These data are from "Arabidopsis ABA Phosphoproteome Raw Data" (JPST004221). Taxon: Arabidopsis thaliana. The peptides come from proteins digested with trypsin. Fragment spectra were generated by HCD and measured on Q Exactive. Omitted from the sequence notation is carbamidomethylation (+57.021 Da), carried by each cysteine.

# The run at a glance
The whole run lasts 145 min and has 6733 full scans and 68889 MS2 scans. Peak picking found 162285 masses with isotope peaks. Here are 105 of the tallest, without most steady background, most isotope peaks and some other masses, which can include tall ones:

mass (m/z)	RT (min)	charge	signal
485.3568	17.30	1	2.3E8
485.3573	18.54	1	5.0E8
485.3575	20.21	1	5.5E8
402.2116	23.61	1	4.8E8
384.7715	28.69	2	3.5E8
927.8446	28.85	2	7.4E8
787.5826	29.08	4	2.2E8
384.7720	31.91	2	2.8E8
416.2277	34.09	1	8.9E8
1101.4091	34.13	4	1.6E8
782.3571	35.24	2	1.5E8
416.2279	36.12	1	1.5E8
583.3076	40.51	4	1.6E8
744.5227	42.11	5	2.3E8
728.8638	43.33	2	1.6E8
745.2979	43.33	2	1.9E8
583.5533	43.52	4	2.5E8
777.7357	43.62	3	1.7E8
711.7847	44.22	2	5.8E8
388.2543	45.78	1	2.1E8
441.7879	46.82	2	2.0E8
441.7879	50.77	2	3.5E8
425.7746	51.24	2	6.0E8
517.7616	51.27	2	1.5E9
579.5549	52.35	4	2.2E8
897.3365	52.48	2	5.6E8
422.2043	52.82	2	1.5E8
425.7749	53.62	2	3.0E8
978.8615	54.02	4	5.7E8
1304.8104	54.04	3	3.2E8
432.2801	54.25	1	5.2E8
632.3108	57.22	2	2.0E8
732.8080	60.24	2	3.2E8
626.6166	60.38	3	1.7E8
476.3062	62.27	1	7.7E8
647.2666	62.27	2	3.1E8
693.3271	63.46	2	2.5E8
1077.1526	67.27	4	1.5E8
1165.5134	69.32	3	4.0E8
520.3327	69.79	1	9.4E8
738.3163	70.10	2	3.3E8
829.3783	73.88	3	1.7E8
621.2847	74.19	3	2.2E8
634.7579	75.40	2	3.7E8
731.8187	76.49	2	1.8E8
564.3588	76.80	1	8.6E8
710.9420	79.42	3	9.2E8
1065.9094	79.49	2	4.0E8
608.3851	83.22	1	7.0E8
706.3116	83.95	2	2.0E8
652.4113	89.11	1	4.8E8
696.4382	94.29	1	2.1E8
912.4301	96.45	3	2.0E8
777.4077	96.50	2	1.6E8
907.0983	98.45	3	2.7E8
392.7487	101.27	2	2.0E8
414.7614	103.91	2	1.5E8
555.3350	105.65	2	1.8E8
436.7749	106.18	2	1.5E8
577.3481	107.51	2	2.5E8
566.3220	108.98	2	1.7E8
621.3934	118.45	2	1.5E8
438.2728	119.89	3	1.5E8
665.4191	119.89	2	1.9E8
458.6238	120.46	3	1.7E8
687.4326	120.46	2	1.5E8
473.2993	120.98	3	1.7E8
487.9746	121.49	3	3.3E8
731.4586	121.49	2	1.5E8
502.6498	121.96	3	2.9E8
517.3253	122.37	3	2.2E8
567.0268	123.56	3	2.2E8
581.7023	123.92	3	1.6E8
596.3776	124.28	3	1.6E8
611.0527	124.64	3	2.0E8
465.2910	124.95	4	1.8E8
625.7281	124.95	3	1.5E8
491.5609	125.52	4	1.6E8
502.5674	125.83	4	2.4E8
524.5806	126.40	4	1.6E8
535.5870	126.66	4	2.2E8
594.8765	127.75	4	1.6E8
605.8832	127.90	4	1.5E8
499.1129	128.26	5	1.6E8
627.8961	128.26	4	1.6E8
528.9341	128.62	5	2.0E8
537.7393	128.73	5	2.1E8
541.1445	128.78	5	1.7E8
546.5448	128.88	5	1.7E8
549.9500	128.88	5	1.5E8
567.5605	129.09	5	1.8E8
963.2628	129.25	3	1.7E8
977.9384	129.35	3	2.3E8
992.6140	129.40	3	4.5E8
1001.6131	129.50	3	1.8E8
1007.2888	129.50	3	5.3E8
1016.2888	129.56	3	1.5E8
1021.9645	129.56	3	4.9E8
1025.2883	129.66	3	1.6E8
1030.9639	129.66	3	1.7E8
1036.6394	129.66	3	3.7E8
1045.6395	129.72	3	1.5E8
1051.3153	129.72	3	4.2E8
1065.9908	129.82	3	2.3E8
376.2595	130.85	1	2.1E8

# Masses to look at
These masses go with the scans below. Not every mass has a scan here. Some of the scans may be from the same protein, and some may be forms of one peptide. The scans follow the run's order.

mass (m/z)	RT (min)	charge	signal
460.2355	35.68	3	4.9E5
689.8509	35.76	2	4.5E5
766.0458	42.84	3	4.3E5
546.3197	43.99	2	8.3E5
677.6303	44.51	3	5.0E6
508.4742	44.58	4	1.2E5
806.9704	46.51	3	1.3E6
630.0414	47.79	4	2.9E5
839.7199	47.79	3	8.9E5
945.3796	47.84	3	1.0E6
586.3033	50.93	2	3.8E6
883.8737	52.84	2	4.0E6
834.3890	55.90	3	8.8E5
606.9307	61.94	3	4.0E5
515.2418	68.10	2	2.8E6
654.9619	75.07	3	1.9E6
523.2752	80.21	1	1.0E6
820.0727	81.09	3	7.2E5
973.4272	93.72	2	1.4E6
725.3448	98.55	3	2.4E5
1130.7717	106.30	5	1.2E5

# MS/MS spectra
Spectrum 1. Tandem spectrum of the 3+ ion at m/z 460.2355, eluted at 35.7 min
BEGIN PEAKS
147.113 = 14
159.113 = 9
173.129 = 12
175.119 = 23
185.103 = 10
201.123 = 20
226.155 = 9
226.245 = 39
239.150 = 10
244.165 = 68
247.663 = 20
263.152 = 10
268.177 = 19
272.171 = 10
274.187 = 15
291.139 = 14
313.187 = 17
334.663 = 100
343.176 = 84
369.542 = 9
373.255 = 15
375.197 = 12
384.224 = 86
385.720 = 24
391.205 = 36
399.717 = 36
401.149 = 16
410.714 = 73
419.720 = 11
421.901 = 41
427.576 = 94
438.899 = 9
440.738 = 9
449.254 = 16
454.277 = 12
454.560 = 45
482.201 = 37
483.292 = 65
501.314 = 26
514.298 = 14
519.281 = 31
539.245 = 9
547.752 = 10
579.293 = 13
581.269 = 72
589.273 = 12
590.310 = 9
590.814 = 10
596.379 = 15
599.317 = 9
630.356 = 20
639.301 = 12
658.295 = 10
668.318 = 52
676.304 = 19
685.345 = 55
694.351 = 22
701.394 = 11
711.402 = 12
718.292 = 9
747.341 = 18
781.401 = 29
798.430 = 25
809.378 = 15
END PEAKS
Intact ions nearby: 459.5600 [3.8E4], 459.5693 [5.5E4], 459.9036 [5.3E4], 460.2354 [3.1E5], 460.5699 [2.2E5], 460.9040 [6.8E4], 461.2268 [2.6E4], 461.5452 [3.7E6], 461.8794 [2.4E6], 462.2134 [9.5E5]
Peak identities: y1 = 147.113, y2-18 = 226.155, y2 = 244.165, b2-17 = 268.177, y5^2+ = 291.139, y3-98 = 313.187, b6-17^2+ = 334.663, b6^2+ = 343.176, y4-98 = 384.224, b7-17^2+ = 391.205, b7^2+ = 399.717, internal PGMD = 401.149, p-98^3+ = 427.576, b8-17^2+ = 440.738, b8^2+ = 449.254, p-17^3+ = 454.560, y4 = 482.201, y5-98 = 483.292, b10-98^2+ = 519.281, y10^2+ = 547.752, y5 = 581.269, y6-98 = 596.379, b6-17 = 668.318, b6 = 685.345, y6 = 694.351, y7-98 = 711.402, b7-17 = 781.401, b7 = 798.430, y7 = 809.378
First choice: KRPGMDIVAS(+79.97)PK
Match probability: 0.99
Source protein: Protein ALWAYS EARLY 2 (ALY2, Q6A333)

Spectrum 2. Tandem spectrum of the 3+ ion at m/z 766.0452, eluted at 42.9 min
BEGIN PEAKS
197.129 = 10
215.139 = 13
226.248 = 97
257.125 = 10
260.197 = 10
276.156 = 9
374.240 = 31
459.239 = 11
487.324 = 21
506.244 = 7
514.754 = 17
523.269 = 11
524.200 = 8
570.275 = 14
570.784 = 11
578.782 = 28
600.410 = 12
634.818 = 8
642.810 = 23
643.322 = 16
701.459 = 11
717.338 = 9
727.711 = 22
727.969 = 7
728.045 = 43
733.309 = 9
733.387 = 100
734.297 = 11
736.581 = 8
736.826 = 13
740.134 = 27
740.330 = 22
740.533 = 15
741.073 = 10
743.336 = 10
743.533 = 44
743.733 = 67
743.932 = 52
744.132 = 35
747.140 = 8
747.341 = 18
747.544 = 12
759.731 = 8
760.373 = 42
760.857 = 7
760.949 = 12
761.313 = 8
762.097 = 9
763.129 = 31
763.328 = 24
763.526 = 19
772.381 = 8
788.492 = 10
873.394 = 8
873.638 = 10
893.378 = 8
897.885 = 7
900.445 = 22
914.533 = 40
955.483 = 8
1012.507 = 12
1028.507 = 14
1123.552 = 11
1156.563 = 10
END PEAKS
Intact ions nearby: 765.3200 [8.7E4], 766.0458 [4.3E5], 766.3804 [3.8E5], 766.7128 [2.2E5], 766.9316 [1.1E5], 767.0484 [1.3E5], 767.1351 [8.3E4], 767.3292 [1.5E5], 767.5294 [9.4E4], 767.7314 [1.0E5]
Peak identities: y2 = 260.197, y3 = 374.240, y4 = 487.324, b8-17^2+ = 506.244, b8^2+ = 514.754, b9-17^2+ = 570.275, y10^2+ = 570.784, b9^2+ = 578.782, y5 = 600.410, y11^2+ = 634.818, b10^2+ = 642.810, y6 = 701.459, p-98^3+ = 733.387, p-17^3+ = 760.373, b6 = 772.381, y7 = 788.492, b7 = 900.445, y9-98 = 914.533, y8 = 955.483, y9 = 1012.507, b8 = 1028.507, y10-17 = 1123.552, b9 = 1156.563
First choice: KKQEEEQQQQGS(+79.97)STLINLK
Match probability: 0.80
Other contenders: KKQEEEQQQQGSS(+79.97)TLINLK (confidence 0.20)
Too few site-determining ions to place the modification firmly.
Source protein: hypothetical protein (At4g18070, A0A7G2EYD8)

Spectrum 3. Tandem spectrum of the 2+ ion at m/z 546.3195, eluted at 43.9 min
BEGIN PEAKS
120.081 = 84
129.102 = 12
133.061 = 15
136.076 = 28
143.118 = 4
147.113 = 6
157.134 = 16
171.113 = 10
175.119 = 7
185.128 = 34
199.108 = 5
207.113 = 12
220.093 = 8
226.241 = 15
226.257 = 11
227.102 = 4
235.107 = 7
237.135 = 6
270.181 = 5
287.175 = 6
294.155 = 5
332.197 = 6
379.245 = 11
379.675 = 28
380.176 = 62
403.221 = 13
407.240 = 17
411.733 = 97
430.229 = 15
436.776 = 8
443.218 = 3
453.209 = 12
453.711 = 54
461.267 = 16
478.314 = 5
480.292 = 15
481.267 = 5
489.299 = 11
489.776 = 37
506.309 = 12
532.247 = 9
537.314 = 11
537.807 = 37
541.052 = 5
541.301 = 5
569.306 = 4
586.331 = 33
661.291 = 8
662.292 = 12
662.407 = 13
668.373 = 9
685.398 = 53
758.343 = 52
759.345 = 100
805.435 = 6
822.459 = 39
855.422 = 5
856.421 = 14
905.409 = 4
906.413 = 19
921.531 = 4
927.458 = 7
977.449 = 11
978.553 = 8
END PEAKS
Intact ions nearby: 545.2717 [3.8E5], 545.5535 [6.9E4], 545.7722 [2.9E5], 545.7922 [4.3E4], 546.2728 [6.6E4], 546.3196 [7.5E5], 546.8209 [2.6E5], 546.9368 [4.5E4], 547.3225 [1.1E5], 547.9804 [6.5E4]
Peak identities: y1 = 133.061, a2 = 143.118, b2 = 171.113, y2 = 220.093, internal VH = 237.135, b3 = 270.181, internal GVH = 294.155, a4 = 379.245, y7-17^2+ = 403.221, b4 = 407.240, y7^2+ = 411.733, y4 = 430.229, b8^2+ = 436.776, y8^2+ = 461.267, a5 = 478.314, b9^2+ = 480.292, y9-17^2+ = 481.267, y9^2+ = 489.776, b5 = 506.309, p-18^2+ = 537.314, p-17^2+ = 537.807, y5-17 = 569.306, y5 = 586.331, b6 = 662.407, y6-17 = 668.373, y6 = 685.398, y7-17 = 805.435, y7 = 822.459, y8 = 921.531, y9 = 978.553
First choice: IGVHVRPLSN
Match probability: 0.99
Source protein: PYK10-binding protein 1 (PBP1, O04314)

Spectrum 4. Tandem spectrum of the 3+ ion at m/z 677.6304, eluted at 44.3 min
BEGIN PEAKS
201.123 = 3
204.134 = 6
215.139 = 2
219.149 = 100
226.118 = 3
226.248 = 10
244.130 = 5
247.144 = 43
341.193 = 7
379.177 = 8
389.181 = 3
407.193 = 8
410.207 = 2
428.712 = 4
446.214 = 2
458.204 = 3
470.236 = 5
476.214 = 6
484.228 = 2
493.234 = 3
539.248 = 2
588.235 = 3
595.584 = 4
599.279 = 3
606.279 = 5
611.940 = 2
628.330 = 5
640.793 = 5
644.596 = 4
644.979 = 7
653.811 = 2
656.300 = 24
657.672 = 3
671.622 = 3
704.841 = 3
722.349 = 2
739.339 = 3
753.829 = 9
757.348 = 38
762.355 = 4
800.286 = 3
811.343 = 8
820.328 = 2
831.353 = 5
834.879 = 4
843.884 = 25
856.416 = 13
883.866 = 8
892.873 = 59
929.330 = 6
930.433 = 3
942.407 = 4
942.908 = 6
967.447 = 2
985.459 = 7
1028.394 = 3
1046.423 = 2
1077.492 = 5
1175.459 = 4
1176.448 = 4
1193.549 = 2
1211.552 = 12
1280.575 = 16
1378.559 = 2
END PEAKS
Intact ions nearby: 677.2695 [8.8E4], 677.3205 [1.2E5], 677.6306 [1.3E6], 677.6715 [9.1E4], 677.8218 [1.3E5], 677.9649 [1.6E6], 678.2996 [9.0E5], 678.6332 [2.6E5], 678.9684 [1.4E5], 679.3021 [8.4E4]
Peak identities: internal VT = 201.123, y2 = 204.134, a2 = 219.149, internal DK = 244.130, b2 = 247.144, y3 = 341.193, y7^2+ = 379.177, internal YDK = 407.193, b3 = 410.207, y8^2+ = 428.712, y4 = 470.236, y9-18^2+ = 484.228, y9^2+ = 493.234, b9-98^2+ = 539.248, b9^2+ = 588.235, y15^3+ = 595.584, y5 = 599.279, y11^2+ = 606.279, y12-98^2+ = 640.793, y6 = 656.300, p-18^3+ = 671.622, y13-98^2+ = 704.841, b6-98 = 722.349, y7-18 = 739.339, y13^2+ = 753.829, y7 = 757.348, y14-98^2+ = 762.355, y14^2+ = 811.343, b6 = 820.328, y15-98^2+ = 843.884, y8 = 856.416, y15-18^2+ = 883.866, y15^2+ = 892.873, y16^2+ = 942.407, y16^2+ isotope = 942.908, y9-18 = 967.447, y9 = 985.459, b8 = 1046.423, b9-98 = 1077.492, b9 = 1175.459, y11-18 = 1193.549, y11 = 1211.552, y12-98 = 1280.575, y12 = 1378.559
First choice: FVYDKS(+79.97)PEEVTGEEHGK
Match probability: 0.99
Source protein: PYK10-binding protein 1 (PBP1, O04314) (or a close relative)

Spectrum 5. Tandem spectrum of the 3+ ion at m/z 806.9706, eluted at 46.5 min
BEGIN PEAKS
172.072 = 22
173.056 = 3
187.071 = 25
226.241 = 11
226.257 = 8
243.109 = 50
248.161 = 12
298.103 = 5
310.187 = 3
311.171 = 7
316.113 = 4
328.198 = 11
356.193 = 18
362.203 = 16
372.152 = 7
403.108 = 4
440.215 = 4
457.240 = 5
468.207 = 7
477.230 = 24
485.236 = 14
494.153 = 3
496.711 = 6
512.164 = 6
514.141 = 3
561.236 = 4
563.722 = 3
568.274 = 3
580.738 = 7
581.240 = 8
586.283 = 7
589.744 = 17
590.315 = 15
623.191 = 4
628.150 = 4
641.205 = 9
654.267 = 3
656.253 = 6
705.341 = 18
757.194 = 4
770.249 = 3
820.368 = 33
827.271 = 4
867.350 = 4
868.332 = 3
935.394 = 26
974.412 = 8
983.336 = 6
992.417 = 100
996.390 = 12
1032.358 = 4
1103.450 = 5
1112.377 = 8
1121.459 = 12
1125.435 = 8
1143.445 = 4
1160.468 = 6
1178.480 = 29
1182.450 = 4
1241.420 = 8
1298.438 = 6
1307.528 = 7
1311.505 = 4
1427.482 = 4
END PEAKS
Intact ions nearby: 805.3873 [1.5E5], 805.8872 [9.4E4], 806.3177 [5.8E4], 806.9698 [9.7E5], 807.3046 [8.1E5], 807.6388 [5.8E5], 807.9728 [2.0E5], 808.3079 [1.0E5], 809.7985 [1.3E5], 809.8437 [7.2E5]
Peak identities: b2 = 172.072, internal GD = 173.056, internal EG = 187.071, b3 = 243.109, y2 = 248.161, internal EEG-18 = 298.103, internal EEG = 316.113, a4 = 328.198, b4 = 356.193, y3 = 362.203, internal GDDD = 403.108, a5 = 457.240, y4 = 477.230, b5 = 485.236, y9^2+ = 496.711, y10^2+ = 561.236, b6-18 = 568.274, y11-18^2+ = 580.738, y11-18^2+ isotope = 581.240, b6 = 586.283, y11^2+ = 589.744, y5 = 590.315, y12^2+ = 654.267, y6 = 705.341, y7 = 820.368, y16-98^2+ = 868.332, y8 = 935.394, y9-18 = 974.412, b9 = 983.336, y9 = 992.417, y18^2+ = 1032.358, y10-18 = 1103.450, b10 = 1112.377, y10 = 1121.459, b11-98 = 1143.445, y11-18 = 1160.468, y11 = 1178.480, b11 = 1241.420, b12 = 1298.438, y12 = 1307.528, b13 = 1427.482
First choice: GNAIETS(+79.97)DDEEGEGDDDLDNTK
Match probability: 0.98
Source protein: Transmembrane protein, putative (DUF3537) (MRB1, A0A1P8B952)

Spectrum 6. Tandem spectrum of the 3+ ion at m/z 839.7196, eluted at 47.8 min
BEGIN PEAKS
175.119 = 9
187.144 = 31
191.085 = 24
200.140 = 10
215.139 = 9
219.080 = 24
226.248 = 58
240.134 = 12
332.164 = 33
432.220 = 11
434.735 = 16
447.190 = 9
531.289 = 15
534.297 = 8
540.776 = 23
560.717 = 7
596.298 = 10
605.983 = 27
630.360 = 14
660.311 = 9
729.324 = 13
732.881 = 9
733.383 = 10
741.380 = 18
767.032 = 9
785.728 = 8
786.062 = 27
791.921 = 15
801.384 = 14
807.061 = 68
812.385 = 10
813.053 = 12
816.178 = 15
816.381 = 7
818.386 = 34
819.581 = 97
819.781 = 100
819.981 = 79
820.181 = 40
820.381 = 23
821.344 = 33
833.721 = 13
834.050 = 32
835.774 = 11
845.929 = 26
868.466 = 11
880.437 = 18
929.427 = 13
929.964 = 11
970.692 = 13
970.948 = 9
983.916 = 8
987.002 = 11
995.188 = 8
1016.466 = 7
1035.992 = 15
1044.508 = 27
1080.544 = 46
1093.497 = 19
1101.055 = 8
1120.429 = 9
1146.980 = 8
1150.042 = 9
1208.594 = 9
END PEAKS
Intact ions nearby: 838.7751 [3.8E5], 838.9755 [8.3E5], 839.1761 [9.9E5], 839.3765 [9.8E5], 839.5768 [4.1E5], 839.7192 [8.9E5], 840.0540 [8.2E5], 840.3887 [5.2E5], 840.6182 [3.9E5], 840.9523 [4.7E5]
Peak identities: y1 = 175.119, a2 = 191.085, b2 = 219.080, b3 = 332.164, y3 = 432.220, y7^2+ = 434.735, b4 = 447.190, y4 = 531.289, y9^2+ = 540.776, y10-17^2+ = 596.298, y5 = 630.360, b7-98 = 729.324, y12^2+ = 732.881, y12^2+ isotope = 733.383, y19^3+ = 767.032, p-98^3+ = 807.061, p-64^3+ = 818.386, p-18^3+ = 833.721, p-17^3+ = 834.050, y14^2+ = 845.929, y7 = 868.466, y15-98^2+ = 880.437, y15^2+ = 929.427, y17-98^2+ = 987.002, y17^2+ = 1035.992, y18-98^2+ = 1044.508, y9 = 1080.544, y18^2+ = 1093.497, y19-98^2+ = 1101.055, y19^2+ = 1150.042, y10 = 1208.594
First choice: M(+15.99)AIDNVS(+79.97)PEKQQPDTHVVQER
Match probability: 0.99
Source protein: Protein BLISTER (BLI, Q9LIQ9)

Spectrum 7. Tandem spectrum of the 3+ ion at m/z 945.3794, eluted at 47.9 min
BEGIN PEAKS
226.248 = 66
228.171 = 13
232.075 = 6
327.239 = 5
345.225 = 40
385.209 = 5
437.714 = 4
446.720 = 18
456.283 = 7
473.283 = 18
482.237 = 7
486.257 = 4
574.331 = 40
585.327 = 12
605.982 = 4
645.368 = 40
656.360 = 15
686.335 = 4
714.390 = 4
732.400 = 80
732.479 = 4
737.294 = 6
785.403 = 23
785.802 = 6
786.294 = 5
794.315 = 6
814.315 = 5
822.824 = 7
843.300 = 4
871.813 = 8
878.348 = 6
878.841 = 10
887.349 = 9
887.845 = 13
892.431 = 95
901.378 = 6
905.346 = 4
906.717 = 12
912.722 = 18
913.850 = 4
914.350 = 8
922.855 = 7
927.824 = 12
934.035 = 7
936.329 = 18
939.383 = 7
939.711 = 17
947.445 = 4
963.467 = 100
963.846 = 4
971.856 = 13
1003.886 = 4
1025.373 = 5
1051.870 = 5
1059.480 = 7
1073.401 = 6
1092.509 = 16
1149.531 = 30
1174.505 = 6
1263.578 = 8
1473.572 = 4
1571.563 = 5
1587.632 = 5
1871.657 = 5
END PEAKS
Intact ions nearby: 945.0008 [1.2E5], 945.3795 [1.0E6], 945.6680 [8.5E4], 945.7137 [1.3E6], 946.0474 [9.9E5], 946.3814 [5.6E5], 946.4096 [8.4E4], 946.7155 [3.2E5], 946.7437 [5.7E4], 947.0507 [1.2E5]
Peak identities: b2 = 228.171, internal AC = 232.075, b3 = 327.239, y3 = 345.225, y8-18^2+ = 437.714, y8^2+ = 446.720, b4 = 456.283, y4 = 473.283, y9^2+ = 482.237, internal KVEE = 486.257, y5 = 574.331, b5 = 585.327, y6 = 645.368, b6 = 656.360, y7-18 = 714.390, y7 = 732.400, b13-98^2+ = 737.294, b7 = 785.403, b14-98^2+ = 794.315, b15-98^2+ = 822.824, b14^2+ = 843.300, b15^2+ = 871.813, b16-98^2+ = 887.349, b16-98^2+ isotope = 887.845, y8 = 892.431, p-98^3+ = 912.722, b16-17^2+ = 927.824, b16^2+ = 936.329, p-18^3+ = 939.383, p-17^3+ = 939.711, y9 = 963.467, b17^2+ = 971.856, y18^2+ = 1025.373, b18^2+ = 1051.870, b9 = 1059.480, y10 = 1092.509, y11 = 1149.531, b10 = 1174.505, y12 = 1263.578, b13-98 = 1473.572, b13 = 1571.563, b14-98 = 1587.632, b16 = 1871.657
First choice: VKVEEAECNDS(+79.97)DDNGEACSATQGLR
Match probability: 0.99
Source protein: Protein ALWAYS EARLY 2 (ALY2, Q6A333)

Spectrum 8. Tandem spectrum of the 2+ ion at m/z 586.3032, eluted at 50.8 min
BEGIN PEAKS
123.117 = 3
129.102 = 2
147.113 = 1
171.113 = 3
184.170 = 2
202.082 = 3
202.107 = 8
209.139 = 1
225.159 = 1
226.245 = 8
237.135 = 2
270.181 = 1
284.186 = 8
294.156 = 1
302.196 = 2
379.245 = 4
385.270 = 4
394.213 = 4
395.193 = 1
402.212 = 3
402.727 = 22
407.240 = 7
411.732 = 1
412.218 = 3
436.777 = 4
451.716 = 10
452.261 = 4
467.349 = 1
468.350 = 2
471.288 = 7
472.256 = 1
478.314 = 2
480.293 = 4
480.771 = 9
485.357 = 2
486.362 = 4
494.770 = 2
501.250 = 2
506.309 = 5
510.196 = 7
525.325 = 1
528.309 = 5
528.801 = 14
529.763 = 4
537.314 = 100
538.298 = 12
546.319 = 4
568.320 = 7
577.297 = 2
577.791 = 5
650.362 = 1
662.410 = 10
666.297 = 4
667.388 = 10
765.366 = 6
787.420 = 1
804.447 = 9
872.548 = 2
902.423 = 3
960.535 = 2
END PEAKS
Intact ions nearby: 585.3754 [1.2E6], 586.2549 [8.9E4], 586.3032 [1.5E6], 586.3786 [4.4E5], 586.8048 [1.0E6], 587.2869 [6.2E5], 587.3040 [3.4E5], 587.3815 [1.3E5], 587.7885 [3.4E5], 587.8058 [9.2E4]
Against scan 3, this peptide measures about 79.97 Da heavier. Shared peaks include that scan's b2, b3, b4, b5, b6 and b8^2+. Shifted by that mass, divided by the ion's charge: scan 3's y4 to 510.196, y5 to 666.297, y6 to 765.366, y7 to 902.423, y7^2+ to 451.716.
Peak identities: b2 = 171.113, y2-98 = 202.082, internal VH-28 = 209.139, internal VH = 237.135, b3 = 270.181, internal GVH = 294.156, a4 = 379.245, y7-98^2+ = 402.727, b4 = 407.240, y4-98 = 412.218, b8^2+ = 436.777, y7^2+ = 451.716, y8-98^2+ = 452.261, b9-98^2+ = 471.288, a5 = 478.314, y9-98^2+ = 480.771, y8^2+ = 501.250, b5 = 506.309, y4 = 510.196, y9^2+ = 529.763, p-98^2+ = 537.314, y5-98 = 568.320, p-18^2+ = 577.297, p-17^2+ = 577.791, b6 = 662.410, y5 = 666.297, y6-98 = 667.388, y6 = 765.366, y7-98 = 804.447, b8 = 872.548, y7 = 902.423, y9-98 = 960.535
First choice: IGVHVRPLS(+79.97)N
Match probability: 0.99
Source protein: PYK10-binding protein 1 (PBP1, O04314)

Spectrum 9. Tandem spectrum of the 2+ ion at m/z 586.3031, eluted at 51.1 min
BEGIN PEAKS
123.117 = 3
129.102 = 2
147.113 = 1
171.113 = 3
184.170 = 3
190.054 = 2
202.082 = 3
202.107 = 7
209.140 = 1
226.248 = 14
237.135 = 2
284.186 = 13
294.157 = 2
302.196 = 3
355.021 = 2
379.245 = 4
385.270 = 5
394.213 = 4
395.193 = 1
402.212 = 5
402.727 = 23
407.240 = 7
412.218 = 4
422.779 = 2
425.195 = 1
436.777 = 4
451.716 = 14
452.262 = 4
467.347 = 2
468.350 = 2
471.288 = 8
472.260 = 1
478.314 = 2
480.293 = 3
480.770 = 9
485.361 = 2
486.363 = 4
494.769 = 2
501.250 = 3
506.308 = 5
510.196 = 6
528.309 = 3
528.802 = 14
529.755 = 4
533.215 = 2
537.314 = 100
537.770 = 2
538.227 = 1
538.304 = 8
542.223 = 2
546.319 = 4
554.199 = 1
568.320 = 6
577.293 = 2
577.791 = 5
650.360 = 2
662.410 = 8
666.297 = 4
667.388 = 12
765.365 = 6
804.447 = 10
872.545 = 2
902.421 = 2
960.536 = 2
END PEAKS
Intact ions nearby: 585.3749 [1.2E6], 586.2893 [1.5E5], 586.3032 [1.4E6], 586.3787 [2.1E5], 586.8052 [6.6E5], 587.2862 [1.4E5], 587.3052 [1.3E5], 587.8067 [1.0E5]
Same precursor as scan 8 and at about the same time. Recurring here: that scan's b8^2+, y4, y5, y6, y7, y7^2+, y8^2+ and y9^2+.
Peak identities: b2 = 171.113, y2-98 = 202.082, internal VH-28 = 209.140, internal VH = 237.135, internal GVH = 294.157, a4 = 379.245, y7-98^2+ = 402.727, b4 = 407.240, y4-98 = 412.218, b8^2+ = 436.777, y7^2+ = 451.716, y8-98^2+ = 452.262, b9-98^2+ = 471.288, a5 = 478.314, y9-98^2+ = 480.770, y8^2+ = 501.250, b5 = 506.308, y4 = 510.196, y9^2+ = 529.755, p-98^2+ = 537.314, y5-98 = 568.320, p-18^2+ = 577.293, p-17^2+ = 577.791, b6 = 662.410, y5 = 666.297, y6-98 = 667.388, y6 = 765.365, y7-98 = 804.447, b8 = 872.545, y7 = 902.421, y9-98 = 960.536
First choice: IGVHVRPLS(+79.97)N
Match probability: 0.99
Source protein: PYK10-binding protein 1 (PBP1, O04314)

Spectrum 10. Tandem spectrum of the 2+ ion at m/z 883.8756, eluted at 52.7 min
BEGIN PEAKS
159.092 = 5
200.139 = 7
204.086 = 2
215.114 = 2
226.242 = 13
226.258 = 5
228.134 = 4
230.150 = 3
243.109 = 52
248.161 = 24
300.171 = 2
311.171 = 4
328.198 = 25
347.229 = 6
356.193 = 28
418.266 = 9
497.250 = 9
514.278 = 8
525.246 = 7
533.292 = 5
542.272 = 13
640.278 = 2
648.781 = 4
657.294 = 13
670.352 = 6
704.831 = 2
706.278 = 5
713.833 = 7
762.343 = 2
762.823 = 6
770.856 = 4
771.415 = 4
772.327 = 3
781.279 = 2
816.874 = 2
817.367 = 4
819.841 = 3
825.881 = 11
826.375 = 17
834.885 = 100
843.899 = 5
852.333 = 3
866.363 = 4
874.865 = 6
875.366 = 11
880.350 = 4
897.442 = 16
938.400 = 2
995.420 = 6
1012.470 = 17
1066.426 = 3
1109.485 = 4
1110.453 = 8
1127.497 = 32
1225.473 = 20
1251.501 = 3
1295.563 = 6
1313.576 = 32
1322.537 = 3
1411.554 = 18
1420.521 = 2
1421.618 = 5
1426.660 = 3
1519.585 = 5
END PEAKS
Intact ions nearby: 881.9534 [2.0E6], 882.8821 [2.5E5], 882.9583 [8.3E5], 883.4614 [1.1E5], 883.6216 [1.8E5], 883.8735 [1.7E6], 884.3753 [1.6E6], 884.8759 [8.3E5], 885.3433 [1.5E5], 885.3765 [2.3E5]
Peak identities: Imm-W = 159.092, internal NL-28 = 200.139, a3 = 215.114, internal NL = 228.134, y2-18 = 230.150, b3 = 243.109, y2 = 248.161, internal LW = 300.171, a4 = 328.198, y3 = 347.229, b4 = 356.193, y4 = 418.266, a5 = 514.278, b5-17 = 525.246, y5 = 533.292, b5 = 542.272, b6-17 = 640.278, b6 = 657.294, y6 = 670.352, y12^2+ = 706.278, y13-98^2+ = 713.833, y13^2+ = 762.823, y14-98^2+ = 770.856, b7 = 772.327, y14^2+ = 819.841, p-98^2+ = 834.885, p-18^2+ = 874.865, p-17^2+ = 875.366, y9-98 = 897.442, y8 = 938.400, y9 = 995.420, y10-98 = 1012.470, y10 = 1110.453, y11-98 = 1127.497, y11 = 1225.473, b12-98 = 1251.501, y12-98 = 1313.576, b13-98 = 1322.537, y12 = 1411.554, b13 = 1420.521, b14-98 = 1421.618, y13-98 = 1426.660, b14 = 1519.585
First choice: GANLWDDGS(+79.97)THDAVTK
Match probability: 0.70
Other contenders: GANLWDDGST(+79.97)HDAVTK (confidence 0.30)
Too few site-determining ions to place the modification firmly.
Source protein: PYK10-binding protein 1 (PBP1, O04314)

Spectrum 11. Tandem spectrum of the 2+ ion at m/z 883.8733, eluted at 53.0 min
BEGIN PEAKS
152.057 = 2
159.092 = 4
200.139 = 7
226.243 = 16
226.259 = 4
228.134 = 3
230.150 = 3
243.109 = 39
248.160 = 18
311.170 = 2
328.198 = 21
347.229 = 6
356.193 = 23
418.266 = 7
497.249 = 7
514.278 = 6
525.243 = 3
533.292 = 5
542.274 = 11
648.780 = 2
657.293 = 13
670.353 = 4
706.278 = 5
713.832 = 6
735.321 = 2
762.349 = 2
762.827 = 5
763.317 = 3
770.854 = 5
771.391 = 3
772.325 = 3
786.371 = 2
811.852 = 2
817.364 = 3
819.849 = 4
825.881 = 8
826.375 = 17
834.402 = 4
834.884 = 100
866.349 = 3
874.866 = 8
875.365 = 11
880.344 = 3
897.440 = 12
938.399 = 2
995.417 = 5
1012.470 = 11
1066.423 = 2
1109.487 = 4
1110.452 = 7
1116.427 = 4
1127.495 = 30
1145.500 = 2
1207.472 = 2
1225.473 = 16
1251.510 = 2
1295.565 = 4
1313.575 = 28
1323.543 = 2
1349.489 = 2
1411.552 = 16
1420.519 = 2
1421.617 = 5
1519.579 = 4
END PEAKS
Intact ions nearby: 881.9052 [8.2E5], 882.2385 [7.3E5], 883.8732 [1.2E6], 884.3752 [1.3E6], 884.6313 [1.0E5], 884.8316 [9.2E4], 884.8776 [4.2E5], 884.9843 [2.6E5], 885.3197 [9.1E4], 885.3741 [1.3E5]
Peak identities: Imm-W = 159.092, internal NL-28 = 200.139, internal NL = 228.134, y2-18 = 230.150, b3 = 243.109, y2 = 248.160, a4 = 328.198, y3 = 347.229, b4 = 356.193, y4 = 418.266, a5 = 514.278, b5-17 = 525.243, y5 = 533.292, b5 = 542.274, b6 = 657.293, y6 = 670.353, y12^2+ = 706.278, y13-98^2+ = 713.832, y13^2+ = 762.827, y14-98^2+ = 770.854, y7 = 771.391, b7 = 772.325, y14^2+ = 819.849, p-98^2+ = 834.884, p-18^2+ = 874.866, p-17^2+ = 875.365, y9-98 = 897.440, y8 = 938.399, y9 = 995.417, y10-98 = 1012.470, y10 = 1110.452, y11-98 = 1127.495, y11-18 = 1207.472, y11 = 1225.473, b12-98 = 1251.510, y12-98 = 1313.575, b12 = 1349.489, y12 = 1411.552, b13 = 1420.519, b14-98 = 1421.617, b14 = 1519.579
First choice: GANLWDDGS(+79.97)THDAVTK
Match probability: 0.90
Other contenders: GANLWDDGST(+79.97)HDAVTK (confidence 0.10)
Too few site-determining ions to place the modification firmly.
Source protein: PYK10-binding protein 1 (PBP1, O04314)

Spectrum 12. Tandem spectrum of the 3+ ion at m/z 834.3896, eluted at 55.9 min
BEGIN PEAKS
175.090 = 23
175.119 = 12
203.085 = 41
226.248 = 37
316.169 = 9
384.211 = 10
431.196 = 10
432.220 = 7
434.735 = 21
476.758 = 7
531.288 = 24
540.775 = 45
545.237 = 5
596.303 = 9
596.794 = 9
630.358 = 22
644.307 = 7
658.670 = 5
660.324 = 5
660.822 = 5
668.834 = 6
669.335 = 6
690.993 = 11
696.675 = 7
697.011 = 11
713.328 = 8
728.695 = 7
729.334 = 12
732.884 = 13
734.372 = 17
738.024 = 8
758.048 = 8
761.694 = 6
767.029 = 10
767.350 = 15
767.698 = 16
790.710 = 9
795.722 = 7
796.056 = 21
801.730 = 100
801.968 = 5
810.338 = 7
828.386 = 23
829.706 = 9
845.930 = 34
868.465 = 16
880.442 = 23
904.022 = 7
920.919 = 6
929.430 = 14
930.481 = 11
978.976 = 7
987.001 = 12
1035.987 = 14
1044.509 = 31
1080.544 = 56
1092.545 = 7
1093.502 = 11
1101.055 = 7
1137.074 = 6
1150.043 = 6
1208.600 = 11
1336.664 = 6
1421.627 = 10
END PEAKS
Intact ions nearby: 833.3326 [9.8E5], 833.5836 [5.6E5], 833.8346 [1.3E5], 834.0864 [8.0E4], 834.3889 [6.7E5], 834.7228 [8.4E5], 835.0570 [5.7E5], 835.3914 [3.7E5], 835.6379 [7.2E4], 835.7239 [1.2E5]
Compared with scan 6, this peptide measures about 15.99 Da lighter. The peaks in common include that scan's y10, y12^2+, y14^2+, y15^2+, y17^2+, y18^2+, y19^2+ and y19^3+. Moved by the same mass: that scan's b2 to 203.085, b3 to 316.169, b4 to 431.196.
Peak identities: a2 = 175.090, y1 = 175.119, b2 = 203.085, b3 = 316.169, y6^2+ = 384.211, b4 = 431.196, y3 = 432.220, y7^2+ = 434.735, y4 = 531.288, y9^2+ = 540.775, b5 = 545.237, y5 = 630.358, b6 = 644.307, y11-17^2+ = 660.324, y11-17^2+ isotope = 660.822, y11^2+ = 668.834, y11^2+ isotope = 669.335, b7-98 = 713.328, y18^3+ = 729.334, y12^2+ = 732.884, y19^3+ = 767.029, y20^3+ = 790.710, p-98^3+ = 801.730, p-18^3+ = 828.386, y14^2+ = 845.930, y7 = 868.465, y15-98^2+ = 880.442, y15-17^2+ = 920.919, y15^2+ = 929.430, y17-98^2+ = 987.001, y17^2+ = 1035.987, y18-98^2+ = 1044.509, y9 = 1080.544, y18^2+ = 1093.502, y19-98^2+ = 1101.055, y19^2+ = 1150.043, y10 = 1208.600, y11 = 1336.664, b12 = 1421.627
First choice: MAIDNVS(+79.97)PEKQQPDTHVVQER
Match probability: 0.99
Source protein: Protein BLISTER (BLI, Q9LIQ9)

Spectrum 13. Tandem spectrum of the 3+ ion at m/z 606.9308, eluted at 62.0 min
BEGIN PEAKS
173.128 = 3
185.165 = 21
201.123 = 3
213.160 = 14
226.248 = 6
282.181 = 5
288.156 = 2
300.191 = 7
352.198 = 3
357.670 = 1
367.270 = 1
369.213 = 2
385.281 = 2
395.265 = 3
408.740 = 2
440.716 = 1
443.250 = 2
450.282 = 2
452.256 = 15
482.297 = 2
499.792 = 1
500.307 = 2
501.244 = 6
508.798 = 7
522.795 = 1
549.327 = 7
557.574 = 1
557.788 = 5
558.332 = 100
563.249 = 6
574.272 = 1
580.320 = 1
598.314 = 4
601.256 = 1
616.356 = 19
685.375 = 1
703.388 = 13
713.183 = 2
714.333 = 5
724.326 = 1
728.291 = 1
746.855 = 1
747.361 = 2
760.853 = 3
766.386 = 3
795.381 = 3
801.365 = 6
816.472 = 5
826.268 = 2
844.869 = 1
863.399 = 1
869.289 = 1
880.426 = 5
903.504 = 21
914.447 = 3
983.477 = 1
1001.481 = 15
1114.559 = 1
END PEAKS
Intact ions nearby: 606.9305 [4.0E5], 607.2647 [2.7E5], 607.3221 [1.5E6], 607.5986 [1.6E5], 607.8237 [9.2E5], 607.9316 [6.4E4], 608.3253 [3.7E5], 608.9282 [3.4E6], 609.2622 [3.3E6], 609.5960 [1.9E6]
Peak identities: y7^2+ = 440.716, y14^3+ = 563.249, p-98^3+ = 574.272, y4 = 580.320, p-17^3+ = 601.256, b6 = 713.183, b7-98 = 728.291, y13-98^2+ = 746.855, y13-98^2+ isotope = 747.361, y6 = 766.386, y14-98^2+ = 795.381, b7 = 826.268, y7-17 = 863.399, y7 = 880.426
First choice: MPS(+79.97)DSDILNGEYNKR
Match probability: 0.55
Other contenders: MPSDS(+79.97)DILNGEYNKR (confidence 0.35)
Too few site-determining ions to place the modification firmly.
Source protein: PGG domain-containing protein (At2g31820, A0A178VYC8)

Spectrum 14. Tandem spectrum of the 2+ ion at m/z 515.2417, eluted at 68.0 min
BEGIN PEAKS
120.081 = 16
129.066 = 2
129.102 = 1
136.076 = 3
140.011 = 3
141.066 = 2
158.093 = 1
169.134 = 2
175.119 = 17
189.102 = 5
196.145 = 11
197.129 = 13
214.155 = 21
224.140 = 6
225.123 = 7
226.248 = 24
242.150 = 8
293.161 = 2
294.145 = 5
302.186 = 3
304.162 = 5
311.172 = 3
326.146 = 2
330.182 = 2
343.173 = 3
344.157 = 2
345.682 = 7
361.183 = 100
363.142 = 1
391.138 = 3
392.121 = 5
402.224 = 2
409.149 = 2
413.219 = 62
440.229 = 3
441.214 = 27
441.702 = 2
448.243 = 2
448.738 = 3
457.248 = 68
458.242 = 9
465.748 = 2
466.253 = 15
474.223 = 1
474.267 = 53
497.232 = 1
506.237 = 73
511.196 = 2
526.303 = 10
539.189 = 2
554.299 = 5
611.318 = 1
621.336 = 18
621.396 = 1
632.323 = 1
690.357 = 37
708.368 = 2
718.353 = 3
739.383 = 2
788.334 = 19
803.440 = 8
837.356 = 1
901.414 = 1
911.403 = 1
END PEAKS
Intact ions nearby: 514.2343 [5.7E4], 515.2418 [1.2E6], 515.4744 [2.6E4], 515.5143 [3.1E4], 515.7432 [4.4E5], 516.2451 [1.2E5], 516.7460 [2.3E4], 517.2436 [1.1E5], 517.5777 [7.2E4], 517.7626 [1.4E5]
Peak identities: Imm-F = 120.081, y1-17 = 158.093, y1 = 175.119, a2 = 214.155, b2-18 = 224.140, b2-17 = 225.123, b2 = 242.150, y2 = 304.162, y5^2+ = 311.172, y3-18 = 343.173, y3-17 = 344.157, y6-98^2+ = 345.682, y3 = 361.183, b3-18 = 391.138, b3-17 = 392.121, y7-98^2+ = 402.224, b3 = 409.149, b4-98 = 458.242, p-98^2+ = 466.253, y4 = 474.267, p-18^2+ = 506.237, b4-17 = 539.189, y5 = 621.336, y6-98 = 690.357, y6 = 788.334, y7-98 = 803.440, b7-18 = 837.356, y7 = 901.414
First choice: QLS(+79.97)FIGER
Match probability: 0.99
Source protein: PGG domain-containing protein (At2g31820, A0A178VYC8)

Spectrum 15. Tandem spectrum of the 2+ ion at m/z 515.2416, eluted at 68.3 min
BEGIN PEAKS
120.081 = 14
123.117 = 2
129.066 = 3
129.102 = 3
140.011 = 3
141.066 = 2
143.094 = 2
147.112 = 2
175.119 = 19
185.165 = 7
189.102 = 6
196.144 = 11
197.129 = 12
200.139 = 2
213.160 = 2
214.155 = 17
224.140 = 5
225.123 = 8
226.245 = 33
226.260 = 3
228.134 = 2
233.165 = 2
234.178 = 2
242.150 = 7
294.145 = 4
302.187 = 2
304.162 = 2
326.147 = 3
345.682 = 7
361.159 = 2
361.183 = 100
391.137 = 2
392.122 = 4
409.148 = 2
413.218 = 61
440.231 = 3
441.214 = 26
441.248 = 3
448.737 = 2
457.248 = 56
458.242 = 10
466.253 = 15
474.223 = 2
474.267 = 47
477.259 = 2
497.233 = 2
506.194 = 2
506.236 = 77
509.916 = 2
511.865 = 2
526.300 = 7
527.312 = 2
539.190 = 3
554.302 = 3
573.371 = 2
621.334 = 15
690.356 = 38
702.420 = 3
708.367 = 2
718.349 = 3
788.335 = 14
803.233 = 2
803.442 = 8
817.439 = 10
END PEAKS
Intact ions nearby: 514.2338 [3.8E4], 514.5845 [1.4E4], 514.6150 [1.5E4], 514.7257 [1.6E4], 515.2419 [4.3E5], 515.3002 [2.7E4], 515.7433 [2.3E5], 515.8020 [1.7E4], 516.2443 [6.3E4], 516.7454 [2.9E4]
Same precursor as scan 14 and at about the same time. Shared peaks include scan 14's b2, b3, y1, y2, y3, y4, y5 and y6.
Peak identities: Imm-F = 120.081, y1 = 175.119, a2 = 214.155, b2-18 = 224.140, b2-17 = 225.123, b2 = 242.150, y2 = 304.162, y6-98^2+ = 345.682, y3 = 361.183, b3-18 = 391.137, b3-17 = 392.122, b3 = 409.148, b4-98 = 458.242, p-98^2+ = 466.253, y4 = 474.267, p-18^2+ = 506.236, b4-17 = 539.190, y5 = 621.334, y6-98 = 690.356, y6 = 788.335, y7-98 = 803.442
First choice: QLS(+79.97)FIGER
Match probability: 0.99
Source protein: PGG domain-containing protein (At2g31820, A0A178VYC8)

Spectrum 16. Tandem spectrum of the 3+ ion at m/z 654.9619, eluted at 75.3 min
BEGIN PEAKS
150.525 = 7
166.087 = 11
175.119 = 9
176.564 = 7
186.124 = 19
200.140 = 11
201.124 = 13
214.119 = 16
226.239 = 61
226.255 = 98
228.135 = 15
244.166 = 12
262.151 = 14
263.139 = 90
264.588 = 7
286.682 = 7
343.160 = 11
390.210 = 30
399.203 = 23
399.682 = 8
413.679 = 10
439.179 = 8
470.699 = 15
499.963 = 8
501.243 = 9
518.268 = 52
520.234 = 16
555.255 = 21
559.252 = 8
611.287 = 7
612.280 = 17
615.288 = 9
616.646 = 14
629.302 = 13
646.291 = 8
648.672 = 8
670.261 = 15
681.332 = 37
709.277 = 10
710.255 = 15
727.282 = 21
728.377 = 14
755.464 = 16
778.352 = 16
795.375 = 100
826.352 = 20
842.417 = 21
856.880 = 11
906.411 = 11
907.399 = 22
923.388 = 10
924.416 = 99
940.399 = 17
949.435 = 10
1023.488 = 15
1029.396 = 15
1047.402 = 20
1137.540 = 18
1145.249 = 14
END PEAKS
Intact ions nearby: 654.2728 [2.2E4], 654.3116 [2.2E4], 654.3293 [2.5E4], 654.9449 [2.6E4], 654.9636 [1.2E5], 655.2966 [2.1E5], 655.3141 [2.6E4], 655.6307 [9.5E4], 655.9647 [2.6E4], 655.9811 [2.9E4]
Peak identities: y1 = 175.119, internal VN-28 = 186.124, a2 = 200.140, internal VN = 214.119, b2 = 228.135, y2 = 262.151, internal NVE = 343.160, y3 = 390.210, y4-17 = 501.243, y4 = 518.268, y15^3+ = 612.280, b6-98 = 629.302, b5 = 670.261, y5 = 681.332, b6-18 = 709.277, b6-17 = 710.255, b6 = 727.282, b7-98 = 728.377, y6-17 = 778.352, y6 = 795.375, b7 = 826.352, b8-98 = 842.417, y7-18 = 906.411, y7-17 = 907.399, y7 = 924.416, b8 = 940.399, y8 = 1023.488, y9 = 1137.540
First choice: QVS(+79.97)FQGVNVENYQQSR
Match probability: 0.99
Source protein: PGG domain-containing protein (At2g31820, A0A178VYC8)

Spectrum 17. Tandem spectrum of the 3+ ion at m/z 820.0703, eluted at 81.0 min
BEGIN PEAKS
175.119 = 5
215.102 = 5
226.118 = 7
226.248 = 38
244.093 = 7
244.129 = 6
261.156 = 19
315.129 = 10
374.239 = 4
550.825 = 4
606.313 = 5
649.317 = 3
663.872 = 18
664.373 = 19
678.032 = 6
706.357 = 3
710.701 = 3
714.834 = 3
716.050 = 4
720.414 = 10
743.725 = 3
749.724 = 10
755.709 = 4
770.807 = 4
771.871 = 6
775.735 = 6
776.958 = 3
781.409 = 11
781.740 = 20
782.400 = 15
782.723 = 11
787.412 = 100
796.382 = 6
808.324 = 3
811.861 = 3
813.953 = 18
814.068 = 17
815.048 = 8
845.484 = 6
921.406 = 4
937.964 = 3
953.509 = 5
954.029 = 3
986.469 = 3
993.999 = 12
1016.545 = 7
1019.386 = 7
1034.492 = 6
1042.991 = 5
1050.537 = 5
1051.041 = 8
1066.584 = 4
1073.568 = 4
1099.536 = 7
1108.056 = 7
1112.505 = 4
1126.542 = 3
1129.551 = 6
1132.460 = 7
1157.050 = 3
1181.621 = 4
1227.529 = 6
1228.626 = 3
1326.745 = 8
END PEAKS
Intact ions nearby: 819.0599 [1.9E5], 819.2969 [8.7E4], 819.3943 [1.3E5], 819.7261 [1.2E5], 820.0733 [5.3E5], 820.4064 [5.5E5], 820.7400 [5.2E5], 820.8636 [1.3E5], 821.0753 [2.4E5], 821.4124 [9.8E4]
Peak identities: b2 = 215.102, y2-17 = 244.129, y2 = 261.156, y3 = 374.239, y10^2+ = 550.825, y12^2+ = 663.872, y12^2+ isotope = 664.373, y13^2+ = 720.414, y14^2+ = 776.958, p-98^3+ = 787.412, b8-98 = 808.324, p-18^3+ = 814.068, y15^2+ = 845.484, b9-98 = 921.406, y17^2+ = 953.509, b19-98^2+ = 993.999, y19-98^2+ = 1016.545, b9 = 1019.386, b10-98 = 1034.492, b19^2+ = 1042.991, b20-98^2+ = 1050.537, b20-98^2+ isotope = 1051.041, y20-98^2+ = 1073.568, b20^2+ = 1099.536, b10 = 1132.460, y12 = 1326.745
First choice: (+42.01)-ATNGS(+79.97)SEHLLPETTRPSAIINK
Match probability: 0.70
Other contenders: (+42.01)-ATNGSS(+79.97)EHLLPETTRPSAIINK (confidence 0.20)
Too few site-determining ions to place the modification firmly.
Source protein: Transmembrane protein, putative (DUF3537) (MRB1, A0A1P8B952)

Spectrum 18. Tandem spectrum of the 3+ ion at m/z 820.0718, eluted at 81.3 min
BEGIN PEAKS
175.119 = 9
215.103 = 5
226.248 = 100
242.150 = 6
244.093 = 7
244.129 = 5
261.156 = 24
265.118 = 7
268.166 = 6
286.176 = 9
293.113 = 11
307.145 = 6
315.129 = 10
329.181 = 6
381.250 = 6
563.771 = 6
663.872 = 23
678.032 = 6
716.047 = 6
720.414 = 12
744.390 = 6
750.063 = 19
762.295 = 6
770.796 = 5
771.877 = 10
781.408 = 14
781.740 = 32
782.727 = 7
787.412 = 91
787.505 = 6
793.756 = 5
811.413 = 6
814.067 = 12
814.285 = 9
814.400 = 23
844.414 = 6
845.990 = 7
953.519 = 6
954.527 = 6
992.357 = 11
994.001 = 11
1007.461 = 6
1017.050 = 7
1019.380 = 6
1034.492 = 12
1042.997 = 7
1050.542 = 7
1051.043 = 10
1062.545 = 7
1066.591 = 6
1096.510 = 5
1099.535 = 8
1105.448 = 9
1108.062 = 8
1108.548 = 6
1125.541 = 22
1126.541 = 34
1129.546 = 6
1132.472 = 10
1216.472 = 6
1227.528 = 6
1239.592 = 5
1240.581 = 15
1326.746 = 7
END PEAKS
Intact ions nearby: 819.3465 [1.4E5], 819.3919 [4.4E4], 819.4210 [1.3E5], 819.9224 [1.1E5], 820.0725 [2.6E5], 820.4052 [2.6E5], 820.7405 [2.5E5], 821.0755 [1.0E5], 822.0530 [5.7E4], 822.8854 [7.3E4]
Peak identities: b2 = 215.103, y2-17 = 244.129, y2 = 261.156, y12^2+ = 663.872, y13^2+ = 720.414, p-98^3+ = 787.412, p-18^3+ = 814.067, p-17^3+ = 814.400, y17^2+ = 953.519, b19-98^2+ = 994.001, b9 = 1019.380, b10-98 = 1034.492, b19^2+ = 1042.997, b20-98^2+ = 1050.542, b20-98^2+ isotope = 1051.043, b20^2+ = 1099.535, b10 = 1132.472, y12 = 1326.746
First choice: (+42.01)-ATNGS(+79.97)SEHLLPETTRPSAIINK
Match probability: 0.75
Other contenders: (+42.01)-ATNGSS(+79.97)EHLLPETTRPSAIINK (confidence 0.10)
Too few site-determining ions to place the modification firmly.
Source protein: Transmembrane protein, putative (DUF3537) (MRB1, A0A1P8B952)

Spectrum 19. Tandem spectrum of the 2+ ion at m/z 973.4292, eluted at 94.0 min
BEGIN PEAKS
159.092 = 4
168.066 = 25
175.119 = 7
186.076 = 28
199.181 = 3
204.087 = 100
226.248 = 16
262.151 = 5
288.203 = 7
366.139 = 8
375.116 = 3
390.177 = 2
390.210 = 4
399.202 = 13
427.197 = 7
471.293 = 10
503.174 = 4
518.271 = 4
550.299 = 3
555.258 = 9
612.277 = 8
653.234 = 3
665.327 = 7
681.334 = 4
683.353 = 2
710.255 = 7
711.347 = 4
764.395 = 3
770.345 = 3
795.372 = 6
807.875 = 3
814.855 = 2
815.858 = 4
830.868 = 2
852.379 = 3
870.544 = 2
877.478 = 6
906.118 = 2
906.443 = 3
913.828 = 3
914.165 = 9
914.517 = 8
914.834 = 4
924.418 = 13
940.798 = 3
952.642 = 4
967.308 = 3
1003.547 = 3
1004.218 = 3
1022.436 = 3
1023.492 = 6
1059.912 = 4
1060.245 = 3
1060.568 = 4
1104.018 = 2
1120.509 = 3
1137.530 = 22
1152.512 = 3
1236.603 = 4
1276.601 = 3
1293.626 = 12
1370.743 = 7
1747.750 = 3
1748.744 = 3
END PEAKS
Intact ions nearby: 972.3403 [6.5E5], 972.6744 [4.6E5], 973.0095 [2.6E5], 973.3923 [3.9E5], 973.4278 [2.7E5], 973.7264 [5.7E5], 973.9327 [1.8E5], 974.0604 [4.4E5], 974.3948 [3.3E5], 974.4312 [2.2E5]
Compared with scan 16, the neutral mass is about 17.02 Da lighter. Shared peaks include that scan's y2, y3, y4, y5, y6, y7, y8 and y9. Moved by the same mass: scan 16's b5 to 653.234, b6 to 710.255.
Peak identities: y1 = 175.119, y2 = 262.151, y3 = 390.210, internal QGVN = 399.202, b4-98 = 427.197, y4 = 518.271, b5-98 = 555.258, b6-98 = 612.277, b5 = 653.234, y5 = 681.334, b6 = 710.255, y12^2+ = 711.347, y6 = 795.372, y7 = 924.418, b9 = 1022.436, y8 = 1023.492, y9-17 = 1120.509, y9 = 1137.530, y10 = 1236.603, y11-17 = 1276.601, y11 = 1293.626
First choice: (-17.03)-QVS(+79.97)FQGVNVENYQQSR
Match probability: 0.99
Source protein: PGG domain-containing protein (At2g31820, A0A178VYC8)

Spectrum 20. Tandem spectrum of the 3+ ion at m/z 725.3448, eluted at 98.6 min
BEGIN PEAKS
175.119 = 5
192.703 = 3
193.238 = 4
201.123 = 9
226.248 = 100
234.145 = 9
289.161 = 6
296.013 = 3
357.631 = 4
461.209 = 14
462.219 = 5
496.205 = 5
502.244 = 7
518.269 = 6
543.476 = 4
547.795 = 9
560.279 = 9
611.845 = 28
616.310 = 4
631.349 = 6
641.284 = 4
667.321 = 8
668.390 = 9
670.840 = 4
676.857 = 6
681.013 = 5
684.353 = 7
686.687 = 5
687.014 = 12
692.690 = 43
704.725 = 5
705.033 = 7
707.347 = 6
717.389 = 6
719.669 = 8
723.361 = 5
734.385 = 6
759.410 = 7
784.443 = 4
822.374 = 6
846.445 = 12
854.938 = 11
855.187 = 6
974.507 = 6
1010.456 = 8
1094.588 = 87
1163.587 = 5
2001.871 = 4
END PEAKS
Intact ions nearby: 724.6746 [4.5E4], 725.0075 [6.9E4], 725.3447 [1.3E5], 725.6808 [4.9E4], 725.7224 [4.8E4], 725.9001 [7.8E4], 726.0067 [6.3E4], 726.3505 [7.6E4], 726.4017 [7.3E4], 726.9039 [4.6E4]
Peak identities: y1 = 175.119, b5-98 = 496.205, b9-98^2+ = 502.244, y4 = 518.269, y5 = 631.349, p-98^3+ = 692.690, p-17^3+ = 719.669, b13-98^2+ = 723.361, y12^2+ = 734.385, y6 = 759.410, y7 = 846.445, y8 = 974.507
First choice: (-17.03)-QTVS(+79.97)DIKHEVQSQLQQSR
Match probability: 0.75
Other contenders: (-17.03)-QT(+79.97)VSDIKHEVQSQLQQSR (confidence 0.25)
Too few site-determining ions to place the modification firmly.
Source protein: PGG domain-containing protein (At2g31820, A0A178VYC8)
Probable co-eluting peptide: GILGYTEDDVVSTDFVGDNR (3+, m/z 724.68): y2 = 289.161, y4 = 461.209, y5 = 560.279, y6 = 707.347, y7 = 822.374, y9 = 1010.456

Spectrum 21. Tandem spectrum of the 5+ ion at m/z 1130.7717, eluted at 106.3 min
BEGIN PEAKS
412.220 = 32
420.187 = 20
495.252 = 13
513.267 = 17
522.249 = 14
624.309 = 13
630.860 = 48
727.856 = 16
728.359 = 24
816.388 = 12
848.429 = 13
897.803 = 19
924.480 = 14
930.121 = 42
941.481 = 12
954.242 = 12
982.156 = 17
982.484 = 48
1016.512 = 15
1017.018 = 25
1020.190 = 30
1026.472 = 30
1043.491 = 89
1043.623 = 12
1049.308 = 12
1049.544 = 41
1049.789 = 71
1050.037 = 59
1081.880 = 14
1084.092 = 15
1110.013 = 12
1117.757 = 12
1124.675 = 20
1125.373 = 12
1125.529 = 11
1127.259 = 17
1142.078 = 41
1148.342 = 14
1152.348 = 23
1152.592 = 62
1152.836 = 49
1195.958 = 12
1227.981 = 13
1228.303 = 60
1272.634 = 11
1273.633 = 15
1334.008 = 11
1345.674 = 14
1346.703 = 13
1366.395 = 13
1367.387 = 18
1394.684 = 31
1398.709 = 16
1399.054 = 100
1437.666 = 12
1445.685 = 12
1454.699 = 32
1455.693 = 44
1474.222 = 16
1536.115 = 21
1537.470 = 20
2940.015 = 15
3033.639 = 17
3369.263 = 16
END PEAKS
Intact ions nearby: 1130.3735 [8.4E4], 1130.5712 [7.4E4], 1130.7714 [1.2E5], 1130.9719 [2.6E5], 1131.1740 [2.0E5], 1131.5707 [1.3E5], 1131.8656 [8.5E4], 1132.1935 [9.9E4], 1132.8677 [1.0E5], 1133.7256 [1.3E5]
Peak identities: none made
First choice: no reliable match

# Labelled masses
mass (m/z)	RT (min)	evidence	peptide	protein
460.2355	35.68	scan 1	KRPGMDIVAS(+79.97)PK	ALY2
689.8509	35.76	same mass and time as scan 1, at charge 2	KRPGMDIVAS(+79.97)PK	ALY2
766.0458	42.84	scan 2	KKQEEEQQQQGS(+79.97)STLINLK (site uncertain)	hypothetical protein (A0A7G2EYD8)
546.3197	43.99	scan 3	IGVHVRPLSN	PBP1
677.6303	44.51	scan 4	FVYDKS(+79.97)PEEVTGEEHGK	PBP1 (or a close relative)
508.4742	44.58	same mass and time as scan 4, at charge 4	FVYDKS(+79.97)PEEVTGEEHGK	PBP1 (or a close relative)
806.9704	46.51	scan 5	GNAIETS(+79.97)DDEEGEGDDDLDNTK	MRB1
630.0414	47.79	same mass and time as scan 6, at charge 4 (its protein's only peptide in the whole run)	M(+15.99)AIDNVS(+79.97)PEKQQPDTHVVQER	BLI (rests on one peptide)
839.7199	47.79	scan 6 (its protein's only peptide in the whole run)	M(+15.99)AIDNVS(+79.97)PEKQQPDTHVVQER	BLI (rests on one peptide)
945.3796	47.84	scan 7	VKVEEAECNDS(+79.97)DDNGEACSATQGLR	ALY2
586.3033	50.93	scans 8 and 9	IGVHVRPLS(+79.97)N	PBP1
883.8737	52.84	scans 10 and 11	GANLWDDGS(+79.97)THDAVTK (site uncertain)	PBP1
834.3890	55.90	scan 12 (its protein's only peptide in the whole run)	MAIDNVS(+79.97)PEKQQPDTHVVQER	BLI (rests on one peptide)
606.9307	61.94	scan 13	MPS(+79.97)DSDILNGEYNKR (site uncertain)	PGG domain-containing protein (A0A178VYC8)
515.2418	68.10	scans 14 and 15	QLS(+79.97)FIGER	PGG domain-containing protein (A0A178VYC8)
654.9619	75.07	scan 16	QVS(+79.97)FQGVNVENYQQSR	PGG domain-containing protein (A0A178VYC8)
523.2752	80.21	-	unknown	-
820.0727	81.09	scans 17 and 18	(+42.01)-ATNGS(+79.97)SEHLLPETTRPSAIINK (site uncertain)	MRB1
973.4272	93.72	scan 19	(-17.03)-QVS(+79.97)FQGVNVENYQQSR	PGG domain-containing protein (A0A178VYC8)
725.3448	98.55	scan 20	(-17.03)-QTVS(+79.97)DIKHEVQSQLQQSR (site uncertain)	PGG domain-containing protein (A0A178VYC8)
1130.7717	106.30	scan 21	unknown	-

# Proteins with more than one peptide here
- Scans 1 and 7: 2 peptides of Protein ALWAYS EARLY 2 (ALY2, Q6A333). These scans cover residues 318-342 and 549-560 of its 1051 residues.
- Scans 3, 4, 8, 9, 10 and 11: 3 peptides of PYK10-binding protein 1 (PBP1, O04314). These scans cover residues 12-27, 191-207 and 289-298 of its 298 residues. 1 of the peptides could also come from a close relative.
- Scans 5, 17 and 18: 2 peptides of Transmembrane protein, putative (DUF3537) (MRB1, A0A1P8B952). These scans cover residues 2-23 and 353-374 of its 437 residues.
- Scans 13, 14, 15, 16, 19 and 20: 4 peptides of PGG domain-containing protein (At2g31820, A0A178VYC8). These scans cover residues 59-74, 133-140, 436-453 and 644-658 of its 662 residues.